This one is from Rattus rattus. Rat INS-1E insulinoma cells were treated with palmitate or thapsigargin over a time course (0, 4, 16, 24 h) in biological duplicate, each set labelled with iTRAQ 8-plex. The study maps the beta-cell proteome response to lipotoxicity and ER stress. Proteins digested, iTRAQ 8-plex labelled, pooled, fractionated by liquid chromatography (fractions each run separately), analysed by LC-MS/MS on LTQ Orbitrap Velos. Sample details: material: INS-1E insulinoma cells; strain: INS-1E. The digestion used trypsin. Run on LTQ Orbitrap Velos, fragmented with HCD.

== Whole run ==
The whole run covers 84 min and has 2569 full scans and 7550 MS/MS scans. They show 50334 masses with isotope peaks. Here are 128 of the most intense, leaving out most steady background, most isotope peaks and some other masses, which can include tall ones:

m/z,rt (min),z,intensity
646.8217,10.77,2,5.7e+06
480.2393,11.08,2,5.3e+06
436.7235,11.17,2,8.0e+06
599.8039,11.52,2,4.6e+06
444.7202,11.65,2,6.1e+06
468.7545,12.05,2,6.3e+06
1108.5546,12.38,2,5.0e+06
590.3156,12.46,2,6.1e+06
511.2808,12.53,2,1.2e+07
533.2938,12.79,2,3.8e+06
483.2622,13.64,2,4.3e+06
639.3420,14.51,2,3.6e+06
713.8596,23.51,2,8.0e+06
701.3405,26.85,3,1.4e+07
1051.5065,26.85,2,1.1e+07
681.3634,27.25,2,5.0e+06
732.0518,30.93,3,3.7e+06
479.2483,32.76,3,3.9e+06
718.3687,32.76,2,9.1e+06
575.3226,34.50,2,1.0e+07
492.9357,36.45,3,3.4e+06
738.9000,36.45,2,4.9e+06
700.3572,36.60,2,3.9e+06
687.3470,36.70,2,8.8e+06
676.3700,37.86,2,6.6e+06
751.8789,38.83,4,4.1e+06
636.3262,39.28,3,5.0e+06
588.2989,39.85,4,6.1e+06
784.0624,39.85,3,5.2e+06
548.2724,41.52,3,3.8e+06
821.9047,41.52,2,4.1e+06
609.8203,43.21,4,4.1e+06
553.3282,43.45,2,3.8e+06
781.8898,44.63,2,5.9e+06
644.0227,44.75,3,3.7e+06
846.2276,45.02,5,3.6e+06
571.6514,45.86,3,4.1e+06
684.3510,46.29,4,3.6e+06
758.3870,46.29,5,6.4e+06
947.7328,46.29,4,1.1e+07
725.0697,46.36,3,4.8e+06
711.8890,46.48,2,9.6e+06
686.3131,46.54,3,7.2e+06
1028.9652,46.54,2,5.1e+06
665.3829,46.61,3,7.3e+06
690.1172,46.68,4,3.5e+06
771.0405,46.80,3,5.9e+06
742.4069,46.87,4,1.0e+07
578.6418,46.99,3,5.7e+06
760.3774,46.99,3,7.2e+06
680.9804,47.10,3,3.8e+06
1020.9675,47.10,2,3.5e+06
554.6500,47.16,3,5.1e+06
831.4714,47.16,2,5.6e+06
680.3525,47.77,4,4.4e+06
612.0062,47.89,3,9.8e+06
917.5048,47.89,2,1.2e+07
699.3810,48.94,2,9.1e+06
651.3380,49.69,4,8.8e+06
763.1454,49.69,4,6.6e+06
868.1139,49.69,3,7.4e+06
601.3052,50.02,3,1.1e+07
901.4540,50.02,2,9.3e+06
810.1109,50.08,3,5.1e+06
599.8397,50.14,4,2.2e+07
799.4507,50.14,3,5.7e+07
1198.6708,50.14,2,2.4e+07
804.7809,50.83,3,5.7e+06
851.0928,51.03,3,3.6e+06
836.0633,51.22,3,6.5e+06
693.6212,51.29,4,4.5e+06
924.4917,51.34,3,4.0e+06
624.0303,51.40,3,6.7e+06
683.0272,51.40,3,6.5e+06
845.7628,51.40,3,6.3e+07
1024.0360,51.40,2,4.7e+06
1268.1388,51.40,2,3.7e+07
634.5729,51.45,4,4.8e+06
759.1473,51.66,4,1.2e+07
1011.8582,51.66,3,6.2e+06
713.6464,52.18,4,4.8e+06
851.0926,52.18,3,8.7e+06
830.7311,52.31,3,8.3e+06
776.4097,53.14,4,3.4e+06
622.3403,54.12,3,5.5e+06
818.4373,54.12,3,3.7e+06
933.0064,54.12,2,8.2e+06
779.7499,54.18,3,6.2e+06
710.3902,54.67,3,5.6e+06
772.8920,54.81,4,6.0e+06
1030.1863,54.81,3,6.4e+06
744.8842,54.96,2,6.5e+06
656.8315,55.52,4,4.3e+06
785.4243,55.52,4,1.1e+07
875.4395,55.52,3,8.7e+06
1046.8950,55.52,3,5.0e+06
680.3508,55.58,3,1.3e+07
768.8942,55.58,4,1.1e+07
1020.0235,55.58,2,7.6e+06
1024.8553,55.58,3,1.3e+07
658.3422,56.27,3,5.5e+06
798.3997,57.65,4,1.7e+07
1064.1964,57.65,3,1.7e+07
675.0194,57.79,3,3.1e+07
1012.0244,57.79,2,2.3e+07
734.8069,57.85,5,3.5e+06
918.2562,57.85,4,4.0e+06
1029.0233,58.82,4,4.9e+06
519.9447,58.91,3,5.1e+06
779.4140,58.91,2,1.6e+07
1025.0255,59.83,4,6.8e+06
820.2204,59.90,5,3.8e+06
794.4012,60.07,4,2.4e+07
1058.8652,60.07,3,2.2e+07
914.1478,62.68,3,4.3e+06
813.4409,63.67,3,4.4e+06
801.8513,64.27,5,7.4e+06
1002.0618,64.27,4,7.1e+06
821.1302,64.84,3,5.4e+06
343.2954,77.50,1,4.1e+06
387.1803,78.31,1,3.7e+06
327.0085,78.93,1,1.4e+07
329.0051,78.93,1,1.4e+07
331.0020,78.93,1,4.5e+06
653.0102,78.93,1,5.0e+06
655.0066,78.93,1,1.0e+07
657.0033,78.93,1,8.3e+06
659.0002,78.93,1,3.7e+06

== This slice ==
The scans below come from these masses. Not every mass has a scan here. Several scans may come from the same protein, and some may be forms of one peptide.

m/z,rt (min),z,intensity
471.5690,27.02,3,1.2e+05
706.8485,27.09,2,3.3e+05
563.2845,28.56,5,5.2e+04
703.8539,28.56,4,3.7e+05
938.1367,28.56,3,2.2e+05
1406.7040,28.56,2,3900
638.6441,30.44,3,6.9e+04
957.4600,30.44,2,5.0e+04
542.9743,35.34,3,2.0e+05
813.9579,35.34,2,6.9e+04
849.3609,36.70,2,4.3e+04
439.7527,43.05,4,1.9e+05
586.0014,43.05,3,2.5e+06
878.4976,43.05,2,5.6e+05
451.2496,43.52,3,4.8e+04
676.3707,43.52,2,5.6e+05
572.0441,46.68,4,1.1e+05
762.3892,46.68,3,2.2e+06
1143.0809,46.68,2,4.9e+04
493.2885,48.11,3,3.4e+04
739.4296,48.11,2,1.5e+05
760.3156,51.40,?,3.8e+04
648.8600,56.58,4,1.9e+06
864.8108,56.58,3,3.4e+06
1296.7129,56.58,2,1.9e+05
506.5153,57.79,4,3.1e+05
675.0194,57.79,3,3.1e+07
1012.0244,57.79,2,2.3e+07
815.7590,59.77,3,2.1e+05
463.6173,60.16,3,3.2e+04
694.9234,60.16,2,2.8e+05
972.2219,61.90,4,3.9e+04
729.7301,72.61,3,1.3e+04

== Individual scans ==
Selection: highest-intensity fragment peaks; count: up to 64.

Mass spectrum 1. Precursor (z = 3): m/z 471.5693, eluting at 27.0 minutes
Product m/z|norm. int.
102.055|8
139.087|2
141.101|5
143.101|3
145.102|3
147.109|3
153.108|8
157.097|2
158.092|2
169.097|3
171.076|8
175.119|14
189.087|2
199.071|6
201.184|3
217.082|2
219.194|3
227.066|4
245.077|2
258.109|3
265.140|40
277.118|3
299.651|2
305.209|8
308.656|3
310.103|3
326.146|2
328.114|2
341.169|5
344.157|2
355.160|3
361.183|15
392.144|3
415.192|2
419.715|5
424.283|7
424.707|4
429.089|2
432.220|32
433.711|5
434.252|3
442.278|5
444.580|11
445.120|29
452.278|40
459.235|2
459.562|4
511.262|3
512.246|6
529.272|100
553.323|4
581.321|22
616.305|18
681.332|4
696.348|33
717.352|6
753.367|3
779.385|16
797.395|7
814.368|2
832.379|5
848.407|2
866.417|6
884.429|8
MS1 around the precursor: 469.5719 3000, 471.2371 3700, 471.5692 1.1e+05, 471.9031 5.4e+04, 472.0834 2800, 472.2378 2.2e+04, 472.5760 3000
Peak identities: 529.272 -> y5, 265.140 -> y5++, 452.278 -> b1, 696.348 -> b3, 432.220 -> y4, 581.321 -> b2, 616.305 -> y6, 779.385 -> b4-H2O, 361.183 -> y3, 175.119 -> y1, 305.209 -> cleaved tag, 171.076 -> int(TS-H2O), 884.429 -> b5, 102.055 -> immonium E, 797.395 -> b4, 424.283 -> a1, 717.352 -> y7, 866.417 -> b5-H2O, 512.246 -> y5-NH3, 199.071 -> int(DT-H2O), 141.101 -> int(PA-CO), 832.379 -> y8, 227.066 -> int(ED-H2O), 553.323 -> a2, 258.109 -> int(AGE), 308.656 -> y6++, 169.097 -> int(PA), 355.160 -> int(PAGE), 511.262 -> y5-H2O, 814.368 -> y8-H2O, 344.157 -> y3-NH3, 189.087 -> int(TS), 245.077 -> int(ED), 415.192 -> y4-NH3, 217.082 -> int(DT), 158.092 -> y1-NH3, 299.651 -> y6-H2O++
ID: [iTRAQ8plex]-FEDTSPAGER
ID confidence: near certain, 99%
From: Heat shock protein 75 kDa, mitochondrial (Trap1, Q5XHZ0, Rattus norvegicus)

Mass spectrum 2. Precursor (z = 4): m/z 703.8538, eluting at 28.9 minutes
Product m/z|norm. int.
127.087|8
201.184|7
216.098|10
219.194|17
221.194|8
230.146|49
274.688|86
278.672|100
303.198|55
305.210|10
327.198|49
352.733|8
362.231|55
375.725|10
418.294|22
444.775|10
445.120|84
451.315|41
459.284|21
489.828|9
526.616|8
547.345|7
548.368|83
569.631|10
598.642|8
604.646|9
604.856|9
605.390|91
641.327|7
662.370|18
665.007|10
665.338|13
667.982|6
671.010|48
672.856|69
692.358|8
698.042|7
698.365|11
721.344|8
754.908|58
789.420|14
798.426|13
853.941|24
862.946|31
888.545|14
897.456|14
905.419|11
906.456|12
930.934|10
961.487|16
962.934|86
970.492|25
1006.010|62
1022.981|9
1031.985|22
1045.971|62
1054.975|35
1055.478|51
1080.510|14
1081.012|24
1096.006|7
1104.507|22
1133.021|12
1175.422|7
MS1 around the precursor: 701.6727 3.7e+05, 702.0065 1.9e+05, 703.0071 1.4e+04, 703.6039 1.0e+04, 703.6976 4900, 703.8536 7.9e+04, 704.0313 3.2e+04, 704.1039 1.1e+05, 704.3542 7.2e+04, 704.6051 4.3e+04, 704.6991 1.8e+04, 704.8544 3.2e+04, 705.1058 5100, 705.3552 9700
Peak identities: 605.390 -> y3, 274.688 -> y2++, 962.934 -> b15++, 548.368 -> y2, 1045.971 -> b17-H2O++, 303.198 -> y3++, 362.231 -> b1, 1055.478 -> b17++ M+1, 451.315 -> y1, 1054.975 -> b17++, 1081.012 -> y17++ M+1, 1031.985 -> y16++, 1104.507 -> b18++, 459.284 -> b2, 888.545 -> y6, 1080.510 -> y17++, 1133.021 -> b19++, 905.419 -> b14++, 305.210 -> cleaved tag, 444.775 -> y6++, 1022.981 -> y16-H2O++, 352.733 -> y4++, 1096.006 -> b18-NH3++
ID: [iTRAQ8plex]-GPPPPPGDENREM[Oxidation]DDPSVGPK[iTRAQ8plex]
ID confidence: near certain, 98%
From: Splicing factor 3b, subunit 2 (Predicted), isoform CRA_a (Sf3b2, A6HZ38, Rattus norvegicus)

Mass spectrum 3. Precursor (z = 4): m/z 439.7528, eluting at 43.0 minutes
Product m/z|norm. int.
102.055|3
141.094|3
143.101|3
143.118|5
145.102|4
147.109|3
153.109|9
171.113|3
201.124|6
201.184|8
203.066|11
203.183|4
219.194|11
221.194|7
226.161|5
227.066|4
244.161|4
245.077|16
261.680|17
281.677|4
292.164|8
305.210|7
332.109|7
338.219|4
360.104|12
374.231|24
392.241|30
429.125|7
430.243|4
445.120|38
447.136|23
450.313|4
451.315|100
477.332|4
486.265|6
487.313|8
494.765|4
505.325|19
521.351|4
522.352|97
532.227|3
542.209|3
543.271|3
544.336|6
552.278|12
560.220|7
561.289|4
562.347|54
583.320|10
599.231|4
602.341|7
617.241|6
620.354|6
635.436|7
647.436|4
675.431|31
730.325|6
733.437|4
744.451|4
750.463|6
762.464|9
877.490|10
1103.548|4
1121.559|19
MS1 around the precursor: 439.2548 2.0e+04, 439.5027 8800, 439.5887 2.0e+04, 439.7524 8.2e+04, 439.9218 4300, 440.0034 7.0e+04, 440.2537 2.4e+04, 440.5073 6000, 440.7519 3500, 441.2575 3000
Peak identities: 451.315 -> y1, 522.352 -> y2, 562.347 -> b3, 675.431 -> b4, 392.241 -> b1, 447.136 -> int(SDED), 505.325 -> b2, 1121.559 -> b8, 261.680 -> y2++, 245.077 -> int(DE), 360.104 -> int(DED), 203.066 -> int(SD), 877.490 -> b6, 762.464 -> b5, 487.313 -> b2-H2O, 635.436 -> y3, 332.109 -> int(SDE), 305.210 -> cleaved tag, 750.463 -> y4, 544.336 -> b3-H2O, 201.124 -> int(LS), 143.118 -> int(LG-CO), 226.161 -> y1++, 1103.548 -> b8-H2O, 227.066 -> int(DE-H2O), 647.436 -> a4, 733.437 -> y4-NH3, 477.332 -> a2, 744.451 -> b5-H2O, 102.055 -> immonium E, 171.113 -> int(LG)
ID: [iTRAQ8plex]-SLGLSDEDIAK[iTRAQ8plex]
ID confidence: near certain, 99%
From: Leucine--tRNA ligase, cytoplasmic (Lars1, Q5PPJ6, Rattus norvegicus)

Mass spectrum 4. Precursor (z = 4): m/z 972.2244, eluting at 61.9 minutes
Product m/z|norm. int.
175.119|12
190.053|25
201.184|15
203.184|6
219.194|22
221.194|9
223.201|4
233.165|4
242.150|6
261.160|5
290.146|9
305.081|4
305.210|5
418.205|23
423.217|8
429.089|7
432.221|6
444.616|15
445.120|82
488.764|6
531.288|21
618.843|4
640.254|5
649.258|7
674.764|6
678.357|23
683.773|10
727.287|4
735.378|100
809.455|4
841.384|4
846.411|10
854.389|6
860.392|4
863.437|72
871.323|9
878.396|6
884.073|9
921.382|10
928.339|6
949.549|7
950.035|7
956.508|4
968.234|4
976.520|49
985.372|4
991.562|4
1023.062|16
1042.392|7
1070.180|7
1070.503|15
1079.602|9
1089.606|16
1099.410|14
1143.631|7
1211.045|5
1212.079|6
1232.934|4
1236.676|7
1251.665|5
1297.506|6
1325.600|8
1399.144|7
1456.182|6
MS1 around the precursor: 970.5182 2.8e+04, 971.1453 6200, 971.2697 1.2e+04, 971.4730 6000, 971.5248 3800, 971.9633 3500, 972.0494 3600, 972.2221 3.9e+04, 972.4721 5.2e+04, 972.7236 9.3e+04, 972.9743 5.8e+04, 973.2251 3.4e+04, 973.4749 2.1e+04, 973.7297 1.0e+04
Peak identities: 735.378 -> y6, 863.437 -> y7, 976.520 -> y8, 190.053 -> b1, 418.205 -> y3, 678.357 -> y5, 531.288 -> y4, 1023.062 -> y15++, 1089.606 -> y9, 1070.503 -> b29+++ M+1, 1099.410 -> b12, 175.119 -> y1, 921.382 -> b19++, 846.411 -> y7-NH3, 683.773 -> b15-H2O++, 884.073 -> b24+++, 290.146 -> y2, 1079.602 -> y16++, 871.323 -> b8, 1325.600 -> b24++, 423.217 -> y7-H2O++, 649.258 -> b14++, 1236.676 -> y10, 1042.392 -> b11, 1143.631 -> y17++, 949.549 -> y14++, 1399.144 -> b25++, 1070.180 -> b29+++, 242.150 -> int(QI), 432.221 -> y7++, 488.764 -> y8++, 1297.506 -> b14, 928.339 -> b9, 640.254 -> b14-H2O++, 1251.665 -> y19++, 305.210 -> cleaved tag, 1211.045 -> b21++, 261.160 -> int(FL), 985.372 -> b10, 305.081 -> b2, 860.392 -> b23+++, 233.165 -> int(FL-CO), 1232.934 -> y33+++, 618.843 -> y10++, 841.384 -> b22+++, 727.287 -> b16-H2O++
ID: [Acetyl]-M[Oxidation]DGSGDHLGGGGPTSSEQIM[Oxidation]K[iTRAQ8plex]TGAFLLQGFIQDR
ID confidence: near certain, 99%
From: Apoptosis regulator BAX (rCG_54570, A6JB36, Rattus norvegicus)

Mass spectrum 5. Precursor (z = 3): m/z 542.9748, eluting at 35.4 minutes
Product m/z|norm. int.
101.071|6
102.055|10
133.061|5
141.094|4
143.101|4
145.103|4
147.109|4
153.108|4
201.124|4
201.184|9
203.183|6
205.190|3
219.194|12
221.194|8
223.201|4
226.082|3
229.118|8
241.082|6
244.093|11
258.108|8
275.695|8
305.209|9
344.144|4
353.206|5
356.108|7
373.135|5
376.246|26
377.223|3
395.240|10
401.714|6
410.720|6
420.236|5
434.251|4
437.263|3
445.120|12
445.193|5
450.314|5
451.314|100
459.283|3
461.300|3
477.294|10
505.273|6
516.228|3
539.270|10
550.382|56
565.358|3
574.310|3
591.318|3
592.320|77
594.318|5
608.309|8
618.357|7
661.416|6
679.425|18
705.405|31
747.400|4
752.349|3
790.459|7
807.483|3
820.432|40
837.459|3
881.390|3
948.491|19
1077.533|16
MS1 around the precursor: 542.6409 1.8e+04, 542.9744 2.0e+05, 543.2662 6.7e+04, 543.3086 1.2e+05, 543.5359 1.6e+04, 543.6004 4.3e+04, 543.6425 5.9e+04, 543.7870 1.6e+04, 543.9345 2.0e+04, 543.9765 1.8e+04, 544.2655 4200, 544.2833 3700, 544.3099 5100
Peak identities: 451.314 -> y1, 592.320 -> b3, 550.382 -> y2, 820.432 -> b5, 705.405 -> b4, 376.246 -> b1, 948.491 -> b6, 679.425 -> y3, 1077.533 -> b7, 244.093 -> int(DQ), 477.294 -> b2, 395.240 -> y4-H2O++, 102.055 -> immonium E, 305.209 -> cleaved tag, 258.108 -> int(QE), 229.118 -> int(DL), 275.695 -> y2++, 790.459 -> y4-NH3, 661.416 -> y3-H2O, 101.071 -> immonium Q, 445.193 -> int(TDLD), 373.135 -> int(DQE), 201.124 -> int(DL-CO), 344.144 -> int(DLD), 459.283 -> b2-H2O, 574.310 -> b3-H2O, 807.483 -> y4
ID: [iTRAQ8plex]-ATDLDQEVK[iTRAQ8plex]
ID confidence: near certain, 99%
From: Cullin-associated NEDD8-dissociated protein 2 (Cand2, Q9R0L4, Rattus norvegicus)

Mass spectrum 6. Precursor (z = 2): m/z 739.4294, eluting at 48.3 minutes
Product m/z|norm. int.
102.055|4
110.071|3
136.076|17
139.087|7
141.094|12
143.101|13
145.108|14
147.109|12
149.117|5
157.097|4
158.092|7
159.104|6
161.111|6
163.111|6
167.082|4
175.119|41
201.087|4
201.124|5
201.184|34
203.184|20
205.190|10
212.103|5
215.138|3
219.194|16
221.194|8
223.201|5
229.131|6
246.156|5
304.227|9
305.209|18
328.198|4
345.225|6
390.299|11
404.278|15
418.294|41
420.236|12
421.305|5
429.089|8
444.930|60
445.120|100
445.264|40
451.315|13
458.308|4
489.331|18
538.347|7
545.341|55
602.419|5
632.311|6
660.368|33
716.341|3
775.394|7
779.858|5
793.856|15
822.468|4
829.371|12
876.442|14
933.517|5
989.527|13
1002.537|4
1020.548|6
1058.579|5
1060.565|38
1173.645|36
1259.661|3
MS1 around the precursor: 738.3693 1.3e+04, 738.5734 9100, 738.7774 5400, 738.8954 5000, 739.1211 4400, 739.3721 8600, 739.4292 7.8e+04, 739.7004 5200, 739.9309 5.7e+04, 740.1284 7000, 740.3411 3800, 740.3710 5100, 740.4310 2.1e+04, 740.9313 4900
Peak identities: 545.341 -> y5, 418.294 -> b1, 175.119 -> y1, 1060.565 -> y10, 660.368 -> y6, 489.331 -> b2, 305.209 -> cleaved tag, 876.442 -> y8, 989.527 -> y9, 390.299 -> a1, 775.394 -> y7, 158.092 -> y1-NH3, 229.131 -> y2-NH3, 345.225 -> y3, 1020.548 -> b7, 246.156 -> y2, 602.419 -> b3, 933.517 -> b6, 458.308 -> y4, 1002.537 -> b7-H2O, 328.198 -> y3-NH3
ID: [iTRAQ8plex]-IALTDN[Deamidated]SLVAR
ID confidence: near certain, 99%
From: Large ribosomal subunit protein uL30 (Rpl7, P05426, Rattus norvegicus)

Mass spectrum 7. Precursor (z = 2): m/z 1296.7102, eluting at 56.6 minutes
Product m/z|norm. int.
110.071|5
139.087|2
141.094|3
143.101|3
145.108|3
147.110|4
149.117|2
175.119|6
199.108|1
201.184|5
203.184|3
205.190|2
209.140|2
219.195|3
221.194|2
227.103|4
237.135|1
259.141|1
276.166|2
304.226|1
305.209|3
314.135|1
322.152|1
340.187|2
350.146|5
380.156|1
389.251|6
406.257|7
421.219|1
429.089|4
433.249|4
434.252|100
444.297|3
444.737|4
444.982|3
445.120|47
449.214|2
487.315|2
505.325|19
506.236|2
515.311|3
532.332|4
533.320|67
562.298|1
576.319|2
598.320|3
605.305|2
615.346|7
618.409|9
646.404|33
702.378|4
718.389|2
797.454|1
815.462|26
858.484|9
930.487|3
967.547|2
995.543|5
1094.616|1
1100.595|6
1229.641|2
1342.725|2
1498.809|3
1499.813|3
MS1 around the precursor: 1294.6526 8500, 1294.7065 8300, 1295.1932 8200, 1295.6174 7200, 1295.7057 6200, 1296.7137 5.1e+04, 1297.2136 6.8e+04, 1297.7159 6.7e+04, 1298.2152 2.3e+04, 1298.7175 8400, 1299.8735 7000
Peak identities: 434.252 -> b1, 533.320 -> b2, 646.404 -> b3, 815.462 -> y7, 505.325 -> a2, 618.409 -> a3, 858.484 -> b5, 615.346 -> y5, 406.257 -> a1, 175.119 -> y1, 1100.595 -> y10, 389.251 -> y3, 995.543 -> b6, 350.146 -> int(PDH), 110.071 -> immonium H, 702.378 -> y6, 227.103 -> int(PE), 1499.813 -> y14 M+1, 930.487 -> y8, 598.320 -> y5-NH3, 515.311 -> b2-H2O, 305.209 -> cleaved tag, 1498.809 -> y14, 1342.725 -> y12, 276.166 -> y2, 506.236 -> int(PDHVG), 340.187 -> int(PEI), 967.547 -> a6, 1229.641 -> y11, 605.305 -> int(PDHVGV), 449.214 -> int(PDHV), 209.140 -> int(HV-CO), 237.135 -> int(HV), 259.141 -> y2-NH3, 1094.616 -> b7, 314.135 -> int(SPE), 199.108 -> int(PE-CO), 797.454 -> y7-H2O
ID: [iTRAQ8plex]-EVLPDHVGVLEGIDLSPEITR
ID confidence: near certain, 99%
From: RCG25289 (Epm2aip1, A6I3J2, Rattus norvegicus)

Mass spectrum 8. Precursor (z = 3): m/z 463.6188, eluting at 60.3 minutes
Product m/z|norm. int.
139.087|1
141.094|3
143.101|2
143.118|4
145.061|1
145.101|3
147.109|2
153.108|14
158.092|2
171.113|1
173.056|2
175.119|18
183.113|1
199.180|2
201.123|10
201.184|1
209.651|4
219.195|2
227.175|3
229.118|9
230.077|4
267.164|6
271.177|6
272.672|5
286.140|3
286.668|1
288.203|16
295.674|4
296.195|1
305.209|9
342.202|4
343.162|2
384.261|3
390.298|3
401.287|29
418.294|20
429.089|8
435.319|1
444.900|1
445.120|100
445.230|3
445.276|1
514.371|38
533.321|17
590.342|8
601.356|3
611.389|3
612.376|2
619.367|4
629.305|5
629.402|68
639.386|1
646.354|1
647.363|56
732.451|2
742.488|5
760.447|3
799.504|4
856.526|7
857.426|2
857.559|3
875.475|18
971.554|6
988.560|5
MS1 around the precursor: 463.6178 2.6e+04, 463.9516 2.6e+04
Peak identities: 629.402 -> y5, 647.363 -> b4, 514.371 -> y4, 401.287 -> y3, 418.294 -> b1, 875.475 -> b6, 175.119 -> y1, 533.321 -> b2, 288.203 -> y2, 201.123 -> int(LD-CO), 229.118 -> int(LD), 305.209 -> cleaved tag, 590.342 -> b3, 856.526 -> y8, 271.177 -> y2-NH3, 971.554 -> y9, 742.488 -> y6, 988.560 -> b7, 799.504 -> y7, 143.118 -> int(GL-CO), 230.077 -> int(DGG), 342.202 -> int(LDL), 619.367 -> a4, 760.447 -> b5, 611.389 -> y5-H2O, 384.261 -> y3-NH3, 227.175 -> int(LL), 286.140 -> int(GLD), 390.298 -> a1, 158.092 -> y1-NH3, 199.180 -> int(LL-CO), 173.056 -> int(DG), 732.451 -> a5, 612.376 -> y5-NH3, 343.162 -> int(DGGL), 171.113 -> int(GL), 145.061 -> int(DG-CO)
ID: [iTRAQ8plex]-LDGGLDLLLR
ID confidence: near certain, 99%
From: NAD(+) hydrolase SARM1 (Sarm1, D3ZUM2, Rattus norvegicus)

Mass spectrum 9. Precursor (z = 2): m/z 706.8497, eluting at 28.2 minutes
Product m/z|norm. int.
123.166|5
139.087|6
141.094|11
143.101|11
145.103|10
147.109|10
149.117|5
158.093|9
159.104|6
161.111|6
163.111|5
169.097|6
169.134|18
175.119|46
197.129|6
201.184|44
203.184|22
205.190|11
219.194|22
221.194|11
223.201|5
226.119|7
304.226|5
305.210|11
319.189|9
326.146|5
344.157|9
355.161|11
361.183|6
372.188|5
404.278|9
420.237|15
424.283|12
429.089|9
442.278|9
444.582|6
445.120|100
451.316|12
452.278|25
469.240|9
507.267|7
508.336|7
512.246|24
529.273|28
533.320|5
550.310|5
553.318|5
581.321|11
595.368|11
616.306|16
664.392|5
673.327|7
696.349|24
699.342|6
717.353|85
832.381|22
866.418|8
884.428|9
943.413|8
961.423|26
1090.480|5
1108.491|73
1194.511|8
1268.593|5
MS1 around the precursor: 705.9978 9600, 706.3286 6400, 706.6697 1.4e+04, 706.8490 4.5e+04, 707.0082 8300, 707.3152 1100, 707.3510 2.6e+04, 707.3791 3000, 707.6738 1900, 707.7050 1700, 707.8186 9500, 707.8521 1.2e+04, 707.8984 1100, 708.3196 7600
Same neutral mass as scan 1, at another charge. Recurring here: scan 1's b3, b5, y1, y3, y5, y6, y7 and y8.
Peak identities: 717.353 -> y7, 175.119 -> y1, 529.273 -> y5, 961.423 -> y9, 452.278 -> b1, 696.349 -> b3, 512.246 -> y5-NH3, 832.381 -> y8, 616.306 -> y6, 424.283 -> a1, 355.161 -> int(PAGE), 305.210 -> cleaved tag, 581.321 -> b2, 344.157 -> y3-NH3, 884.428 -> b5, 158.093 -> y1-NH3, 866.418 -> b5-H2O, 943.413 -> y9-H2O, 226.119 -> int(PAG), 361.183 -> y3, 699.342 -> y7-H2O
ID: [iTRAQ8plex]-FEDTSPAGER
ID confidence: near certain, 99%
From: Heat shock protein 75 kDa, mitochondrial (Trap1, Q5XHZ0, Rattus norvegicus)

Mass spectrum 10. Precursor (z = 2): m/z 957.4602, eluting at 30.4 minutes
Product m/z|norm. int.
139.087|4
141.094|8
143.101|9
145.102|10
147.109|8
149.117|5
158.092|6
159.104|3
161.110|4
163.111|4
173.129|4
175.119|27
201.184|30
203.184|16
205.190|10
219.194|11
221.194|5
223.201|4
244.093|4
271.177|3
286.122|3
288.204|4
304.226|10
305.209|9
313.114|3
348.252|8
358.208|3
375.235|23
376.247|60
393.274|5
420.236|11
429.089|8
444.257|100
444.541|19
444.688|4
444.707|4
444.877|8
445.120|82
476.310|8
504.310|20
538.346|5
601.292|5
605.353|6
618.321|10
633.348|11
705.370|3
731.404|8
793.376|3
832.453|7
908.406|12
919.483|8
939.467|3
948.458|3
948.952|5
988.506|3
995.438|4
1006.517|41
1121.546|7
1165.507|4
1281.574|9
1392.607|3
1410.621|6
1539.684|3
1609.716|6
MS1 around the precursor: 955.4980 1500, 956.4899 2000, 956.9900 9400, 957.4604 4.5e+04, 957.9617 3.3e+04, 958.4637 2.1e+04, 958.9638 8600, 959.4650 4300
Peak identities: 376.247 -> b1, 1006.517 -> y9, 175.119 -> y1, 375.235 -> y3, 504.310 -> b2, 908.406 -> b5, 633.348 -> b3, 618.321 -> y5, 1281.574 -> y11, 305.209 -> cleaved tag, 919.483 -> y8, 348.252 -> a1, 731.404 -> y6, 476.310 -> a2, 832.453 -> y7, 1121.546 -> y10, 1609.716 -> b12-NH3, 158.092 -> y1-NH3, 605.353 -> a3, 601.292 -> y5-NH3, 948.952 -> precursor-NH3++, 288.204 -> y2, 995.438 -> b6, 244.093 -> int(NE), 1165.507 -> b8-H2O, 988.506 -> y9-H2O, 271.177 -> y2-NH3, 948.458 -> precursor-H2O++, 358.208 -> y3-NH3, 1539.684 -> b11, 793.376 -> b4
ID: [iTRAQ8plex]-AQEC[Carbamidomethyl]DSSTLNESIR
ID confidence: near certain, 99%
From: Protein YIPF6 (Yipf6, Q4QQU5, Rattus norvegicus)

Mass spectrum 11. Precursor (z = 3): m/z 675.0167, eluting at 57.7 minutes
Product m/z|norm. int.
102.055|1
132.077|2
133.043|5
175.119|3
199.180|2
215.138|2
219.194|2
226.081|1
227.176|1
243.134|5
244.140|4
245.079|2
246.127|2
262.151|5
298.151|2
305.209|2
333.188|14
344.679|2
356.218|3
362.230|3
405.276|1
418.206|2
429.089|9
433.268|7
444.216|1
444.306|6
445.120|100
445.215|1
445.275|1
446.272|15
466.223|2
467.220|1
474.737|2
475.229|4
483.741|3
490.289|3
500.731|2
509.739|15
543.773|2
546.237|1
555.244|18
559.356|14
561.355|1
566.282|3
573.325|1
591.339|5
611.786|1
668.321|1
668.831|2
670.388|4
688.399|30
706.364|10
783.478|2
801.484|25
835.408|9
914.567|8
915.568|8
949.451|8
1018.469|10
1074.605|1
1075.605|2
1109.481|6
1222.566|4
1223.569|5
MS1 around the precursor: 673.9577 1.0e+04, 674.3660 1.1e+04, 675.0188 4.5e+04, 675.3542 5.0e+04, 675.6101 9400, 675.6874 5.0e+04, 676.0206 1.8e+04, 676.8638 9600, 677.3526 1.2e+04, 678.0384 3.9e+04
Peak identities: 688.399 -> y6, 801.484 -> y7, 446.272 -> y4, 559.356 -> y5, 333.188 -> y3, 706.364 -> b5, 835.408 -> b6, 915.568 -> y8 M+1, 949.451 -> b7, 914.567 -> y8, 433.268 -> b2, 1109.481 -> b8, 243.134 -> int(IE), 133.043 -> immonium C(cam), 591.339 -> b4, 262.151 -> y2, 1223.569 -> b9 M+1, 244.140 -> y2-H2O, 670.388 -> y6-H2O, 1222.566 -> b9, 362.230 -> b1, 175.119 -> y1, 490.289 -> b3, 356.218 -> int(LIE), 215.138 -> int(IE-CO), 783.478 -> y7-H2O, 245.079 -> int(DE), 199.180 -> int(LI-CO), 305.209 -> cleaved tag, 1074.605 -> y9, 227.176 -> int(LI), 102.055 -> immonium E, 405.276 -> a2, 573.325 -> b4-H2O
ID: [iTRAQ8plex]-GAGTDENC[Carbamidomethyl]LIEILASR
ID confidence: near certain, 99%
From: Annexin A10 (Anxa10, A0ABK0L9T9, Rattus norvegicus)

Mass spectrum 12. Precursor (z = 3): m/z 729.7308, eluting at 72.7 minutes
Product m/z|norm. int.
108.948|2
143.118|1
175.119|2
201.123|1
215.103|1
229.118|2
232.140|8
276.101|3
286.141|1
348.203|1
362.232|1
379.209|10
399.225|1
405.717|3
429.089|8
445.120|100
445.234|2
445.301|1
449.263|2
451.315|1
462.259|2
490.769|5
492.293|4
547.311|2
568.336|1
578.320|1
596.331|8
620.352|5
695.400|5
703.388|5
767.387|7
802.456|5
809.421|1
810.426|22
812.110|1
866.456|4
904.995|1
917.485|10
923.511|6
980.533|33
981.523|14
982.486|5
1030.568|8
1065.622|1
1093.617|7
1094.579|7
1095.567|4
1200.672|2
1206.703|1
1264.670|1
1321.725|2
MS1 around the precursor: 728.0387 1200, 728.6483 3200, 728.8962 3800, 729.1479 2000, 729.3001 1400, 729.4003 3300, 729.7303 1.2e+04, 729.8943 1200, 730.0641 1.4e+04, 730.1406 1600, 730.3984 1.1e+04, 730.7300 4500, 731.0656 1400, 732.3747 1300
Peak identities: 980.533 -> b7, 810.426 -> b5, 981.523 -> b7 M+1, 917.485 -> y8-CH4SO, 379.209 -> y3, 232.140 -> y2, 596.331 -> b3, 1030.568 -> y9-CH4SO, 1093.617 -> b8, 1094.579 -> y9, 767.387 -> y6, 923.511 -> b6, 695.400 -> b4, 620.352 -> y5, 703.388 -> y6-CH4SO, 802.456 -> y7-CH4SO, 1095.567 -> y9 M+1, 492.293 -> y4, 866.456 -> y7, 276.101 -> int(M[Oxidation]Q), 449.263 -> b2, 175.119 -> y1, 1321.725 -> b10, 229.118 -> int(DL), 1200.672 -> y11-CH4SO, 1206.703 -> b9, 578.320 -> b3-H2O, 362.232 -> b1, 399.225 -> int(DLGI), 1264.670 -> y11, 215.103 -> int(VD), 201.123 -> int(DL-CO), 286.141 -> int(DLG), 568.336 -> a3, 1065.622 -> a8
ID: [iTRAQ8plex]-GSFVDLGILDVM[Oxidation]QIFGR
ID confidence: near certain, 99%
From: Activating signal cointegrator 1 complex subunit 3 (Ascc3, F1LPQ2, Rattus norvegicus)

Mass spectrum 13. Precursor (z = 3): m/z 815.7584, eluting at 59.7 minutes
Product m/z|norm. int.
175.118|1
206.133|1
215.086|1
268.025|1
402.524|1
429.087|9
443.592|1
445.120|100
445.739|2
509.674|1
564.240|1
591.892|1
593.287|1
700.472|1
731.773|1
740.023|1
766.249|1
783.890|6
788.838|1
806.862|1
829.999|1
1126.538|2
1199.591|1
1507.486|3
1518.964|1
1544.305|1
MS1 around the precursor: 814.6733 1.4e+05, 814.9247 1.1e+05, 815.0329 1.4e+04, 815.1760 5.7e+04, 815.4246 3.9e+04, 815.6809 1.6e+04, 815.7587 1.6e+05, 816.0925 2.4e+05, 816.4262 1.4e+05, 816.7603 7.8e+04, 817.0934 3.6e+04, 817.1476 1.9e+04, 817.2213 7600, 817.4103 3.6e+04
Peak identities: no ion series assigned
ID: unassigned

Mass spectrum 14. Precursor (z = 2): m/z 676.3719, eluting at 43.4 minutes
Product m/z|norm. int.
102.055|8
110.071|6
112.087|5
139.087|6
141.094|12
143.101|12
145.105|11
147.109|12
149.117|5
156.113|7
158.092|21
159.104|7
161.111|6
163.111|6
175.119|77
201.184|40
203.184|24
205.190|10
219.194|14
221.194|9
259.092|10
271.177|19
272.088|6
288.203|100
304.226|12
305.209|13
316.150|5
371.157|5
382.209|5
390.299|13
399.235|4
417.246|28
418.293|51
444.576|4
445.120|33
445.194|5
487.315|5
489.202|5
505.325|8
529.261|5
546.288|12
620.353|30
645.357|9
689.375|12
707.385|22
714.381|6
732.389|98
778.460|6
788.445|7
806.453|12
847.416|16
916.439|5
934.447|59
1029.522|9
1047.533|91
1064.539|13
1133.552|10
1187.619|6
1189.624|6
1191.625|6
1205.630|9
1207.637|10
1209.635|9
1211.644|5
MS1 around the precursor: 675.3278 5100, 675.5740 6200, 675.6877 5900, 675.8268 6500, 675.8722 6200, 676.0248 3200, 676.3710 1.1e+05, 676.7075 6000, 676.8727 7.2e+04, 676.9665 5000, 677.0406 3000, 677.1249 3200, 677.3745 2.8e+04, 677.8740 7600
Peak identities: 288.203 -> y2, 732.389 -> y6, 175.119 -> y1, 934.447 -> y8, 418.293 -> b1, 620.353 -> b3, 417.246 -> y3, 707.385 -> b4, 158.092 -> y1-NH3, 271.177 -> y2-NH3, 847.416 -> y7, 390.299 -> a1, 1064.539 -> b7, 305.209 -> cleaved tag, 806.453 -> b5, 546.288 -> y4, 689.375 -> b4-H2O, 259.092 -> int(EE), 645.357 -> y5, 505.325 -> b2, 102.055 -> immonium E, 788.445 -> b5-H2O, 714.381 -> y6-H2O, 778.460 -> a5, 916.439 -> y8-H2O, 445.194 -> int(SVEE), 487.315 -> b2-H2O, 529.261 -> y4-NH3, 112.087 -> immonium R-NH3, 316.150 -> int(SVE), 399.235 -> y3-H2O
ID: [iTRAQ8plex]-LSDSVEELR
ID confidence: near certain, 99%
From: Mitochondrial import receptor subunit TOM34 (Tomm34, A0A8I6AAW4, Rattus norvegicus)

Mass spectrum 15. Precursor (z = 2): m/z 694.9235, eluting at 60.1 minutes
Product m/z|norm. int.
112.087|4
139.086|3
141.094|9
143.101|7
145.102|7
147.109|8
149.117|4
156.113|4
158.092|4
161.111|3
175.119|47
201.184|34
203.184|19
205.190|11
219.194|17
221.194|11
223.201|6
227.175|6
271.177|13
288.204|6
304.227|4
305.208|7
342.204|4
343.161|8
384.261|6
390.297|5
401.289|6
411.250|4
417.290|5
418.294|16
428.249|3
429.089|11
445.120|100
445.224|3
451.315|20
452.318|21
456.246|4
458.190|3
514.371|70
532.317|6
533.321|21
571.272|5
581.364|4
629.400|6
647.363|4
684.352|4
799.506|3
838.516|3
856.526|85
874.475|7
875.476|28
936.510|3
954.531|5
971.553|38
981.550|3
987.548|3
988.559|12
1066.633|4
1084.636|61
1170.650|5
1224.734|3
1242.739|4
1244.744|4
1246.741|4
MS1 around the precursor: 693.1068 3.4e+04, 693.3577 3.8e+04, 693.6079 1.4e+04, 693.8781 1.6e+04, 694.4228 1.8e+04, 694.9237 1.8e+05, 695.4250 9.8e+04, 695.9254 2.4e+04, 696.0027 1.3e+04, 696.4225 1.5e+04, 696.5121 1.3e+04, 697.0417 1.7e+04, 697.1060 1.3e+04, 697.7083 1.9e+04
Same neutral mass as scan 8, at another charge and at about the same time. The peaks in common include that scan's y1, y2, y3, y4, y5, y7, y8 and y9.
Peak identities: 856.526 -> y8, 514.371 -> y4, 175.119 -> y1, 971.553 -> y9, 875.476 -> b6, 533.321 -> b2, 418.294 -> b1, 271.177 -> y2-NH3, 988.559 -> b7, 343.161 -> int(DGGL), 305.208 -> cleaved tag, 227.175 -> int(LL), 401.289 -> y3, 384.261 -> y3-NH3, 629.400 -> y5, 288.204 -> y2, 954.531 -> y9-NH3, 390.297 -> a1, 158.092 -> y1-NH3, 647.363 -> b4, 342.204 -> int(LDL), 112.087 -> immonium R-NH3, 838.516 -> y8-H2O, 799.506 -> y7
ID: [iTRAQ8plex]-LDGGLDLLLR
ID confidence: near certain, 99%
From: NAD(+) hydrolase SARM1 (Sarm1, D3ZUM2, Rattus norvegicus)

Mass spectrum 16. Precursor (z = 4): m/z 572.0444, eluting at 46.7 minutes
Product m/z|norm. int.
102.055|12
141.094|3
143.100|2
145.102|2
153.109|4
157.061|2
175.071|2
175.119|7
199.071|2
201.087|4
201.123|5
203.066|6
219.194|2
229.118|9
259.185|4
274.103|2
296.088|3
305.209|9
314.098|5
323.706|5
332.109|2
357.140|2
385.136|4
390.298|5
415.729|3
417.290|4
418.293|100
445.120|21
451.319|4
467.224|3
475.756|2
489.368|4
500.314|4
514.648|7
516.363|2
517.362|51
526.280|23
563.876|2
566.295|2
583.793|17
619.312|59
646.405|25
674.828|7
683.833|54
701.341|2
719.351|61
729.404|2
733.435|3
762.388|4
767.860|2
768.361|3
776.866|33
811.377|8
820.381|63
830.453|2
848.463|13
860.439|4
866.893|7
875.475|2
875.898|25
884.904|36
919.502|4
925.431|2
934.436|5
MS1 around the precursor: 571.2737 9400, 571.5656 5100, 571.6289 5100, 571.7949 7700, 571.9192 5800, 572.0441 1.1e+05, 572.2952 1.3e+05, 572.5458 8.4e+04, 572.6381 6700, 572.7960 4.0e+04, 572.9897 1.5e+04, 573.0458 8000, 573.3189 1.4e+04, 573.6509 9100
Peak identities: 418.293 -> b1, 820.381 -> y14++, 719.351 -> y12++, 619.312 -> y10++, 683.833 -> y11++, 517.362 -> b2, 884.904 -> y15++, 776.866 -> y13++, 646.405 -> b3, 875.898 -> y15-H2O++, 526.280 -> y8++, 583.793 -> y9++, 848.463 -> b5, 102.055 -> immonium E, 229.118 -> int(VE), 305.209 -> cleaved tag, 811.377 -> y14-H2O++, 175.119 -> y1, 674.828 -> y11-H2O++, 203.066 -> int(SD), 390.298 -> a1, 314.098 -> int(ESD-H2O), 201.123 -> int(TV), 934.436 -> y16++, 201.087 -> int(AE), 919.502 -> b6, 762.388 -> precursor+++, 489.368 -> a2, 860.439 -> b13++, 467.224 -> y3, 733.435 -> b4, 768.361 -> y13-H2O++ M+1, 475.756 -> y7++, 274.103 -> int(SDA), 332.109 -> int(ESD), 767.860 -> y13-H2O++, 566.295 -> y4, 175.071 -> int(SD-CO), 925.431 -> y16-H2O++, 830.453 -> b5-H2O
ID: [iTRAQ8plex]-LVESDAEADTVREVYER
ID confidence: near certain, 99%
From: Crooked neck-like protein 1 (Crnkl1, P63155, Rattus norvegicus)

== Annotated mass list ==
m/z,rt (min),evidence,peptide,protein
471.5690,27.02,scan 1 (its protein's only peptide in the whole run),[iTRAQ8plex]-FEDTSPAGER,Trap1 (rests on one peptide)
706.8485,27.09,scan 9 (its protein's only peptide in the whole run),[iTRAQ8plex]-FEDTSPAGER,Trap1 (rests on one peptide)
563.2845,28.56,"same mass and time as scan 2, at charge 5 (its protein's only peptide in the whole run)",[iTRAQ8plex]-GPPPPPGDENREM[Oxidation]DDPSVGPK[iTRAQ8plex],Sf3b2 (rests on one peptide)
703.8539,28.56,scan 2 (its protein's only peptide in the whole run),[iTRAQ8plex]-GPPPPPGDENREM[Oxidation]DDPSVGPK[iTRAQ8plex],Sf3b2 (rests on one peptide)
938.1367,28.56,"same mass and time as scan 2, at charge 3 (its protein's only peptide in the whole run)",[iTRAQ8plex]-GPPPPPGDENREM[Oxidation]DDPSVGPK[iTRAQ8plex],Sf3b2 (rests on one peptide)
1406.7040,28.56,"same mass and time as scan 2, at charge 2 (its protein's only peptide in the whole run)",[iTRAQ8plex]-GPPPPPGDENREM[Oxidation]DDPSVGPK[iTRAQ8plex],Sf3b2 (rests on one peptide)
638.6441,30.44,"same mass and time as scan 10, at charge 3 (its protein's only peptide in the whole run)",[iTRAQ8plex]-AQEC[Carbamidomethyl]DSSTLNESIR,Yipf6 (rests on one peptide)
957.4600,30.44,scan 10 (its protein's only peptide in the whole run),[iTRAQ8plex]-AQEC[Carbamidomethyl]DSSTLNESIR,Yipf6 (rests on one peptide)
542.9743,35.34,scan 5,[iTRAQ8plex]-ATDLDQEVK[iTRAQ8plex],Cand2
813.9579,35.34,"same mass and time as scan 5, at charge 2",[iTRAQ8plex]-ATDLDQEVK[iTRAQ8plex],Cand2
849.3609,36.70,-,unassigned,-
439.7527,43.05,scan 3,[iTRAQ8plex]-SLGLSDEDIAK[iTRAQ8plex],Lars1
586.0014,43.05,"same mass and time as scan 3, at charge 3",[iTRAQ8plex]-SLGLSDEDIAK[iTRAQ8plex],Lars1
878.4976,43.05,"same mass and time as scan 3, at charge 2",[iTRAQ8plex]-SLGLSDEDIAK[iTRAQ8plex],Lars1
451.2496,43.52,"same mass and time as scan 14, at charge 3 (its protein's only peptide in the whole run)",[iTRAQ8plex]-LSDSVEELR,Tomm34 (rests on one peptide)
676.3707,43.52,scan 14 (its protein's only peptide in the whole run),[iTRAQ8plex]-LSDSVEELR,Tomm34 (rests on one peptide)
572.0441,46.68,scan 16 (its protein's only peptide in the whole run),[iTRAQ8plex]-LVESDAEADTVREVYER,Crnkl1 (rests on one peptide)
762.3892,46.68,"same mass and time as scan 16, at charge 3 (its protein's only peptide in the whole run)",[iTRAQ8plex]-LVESDAEADTVREVYER,Crnkl1 (rests on one peptide)
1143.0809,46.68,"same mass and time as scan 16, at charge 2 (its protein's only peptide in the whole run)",[iTRAQ8plex]-LVESDAEADTVREVYER,Crnkl1 (rests on one peptide)
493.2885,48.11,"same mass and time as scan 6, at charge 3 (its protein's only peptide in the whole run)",[iTRAQ8plex]-IALTDN[Deamidated]SLVAR,Rpl7 (rests on one peptide)
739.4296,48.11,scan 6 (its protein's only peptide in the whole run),[iTRAQ8plex]-IALTDN[Deamidated]SLVAR,Rpl7 (rests on one peptide)
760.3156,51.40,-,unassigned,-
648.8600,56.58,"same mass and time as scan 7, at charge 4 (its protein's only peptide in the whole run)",[iTRAQ8plex]-EVLPDHVGVLEGIDLSPEITR,Epm2aip1 (rests on one peptide)
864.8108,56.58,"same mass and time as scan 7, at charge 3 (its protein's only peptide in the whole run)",[iTRAQ8plex]-EVLPDHVGVLEGIDLSPEITR,Epm2aip1 (rests on one peptide)
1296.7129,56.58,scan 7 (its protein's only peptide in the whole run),[iTRAQ8plex]-EVLPDHVGVLEGIDLSPEITR,Epm2aip1 (rests on one peptide)
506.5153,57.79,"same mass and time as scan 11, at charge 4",[iTRAQ8plex]-GAGTDENC[Carbamidomethyl]LIEILASR,Anxa10
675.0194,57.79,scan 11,[iTRAQ8plex]-GAGTDENC[Carbamidomethyl]LIEILASR,Anxa10
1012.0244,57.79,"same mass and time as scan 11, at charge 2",[iTRAQ8plex]-GAGTDENC[Carbamidomethyl]LIEILASR,Anxa10
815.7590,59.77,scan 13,unassigned,-
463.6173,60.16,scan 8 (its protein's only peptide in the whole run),[iTRAQ8plex]-LDGGLDLLLR,Sarm1 (rests on one peptide)
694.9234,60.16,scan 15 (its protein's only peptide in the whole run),[iTRAQ8plex]-LDGGLDLLLR,Sarm1 (rests on one peptide)
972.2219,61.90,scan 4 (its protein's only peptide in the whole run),[Acetyl]-M[Oxidation]DGSGDHLGGGGPTSSEQIM[Oxidation]K[iTRAQ8plex]TGAFLLQGFIQDR,Apoptosis regulator BAX (A6JB36) (rests on one peptide)
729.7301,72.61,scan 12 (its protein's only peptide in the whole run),[iTRAQ8plex]-GSFVDLGILDVM[Oxidation]QIFGR,Ascc3 (rests on one peptide)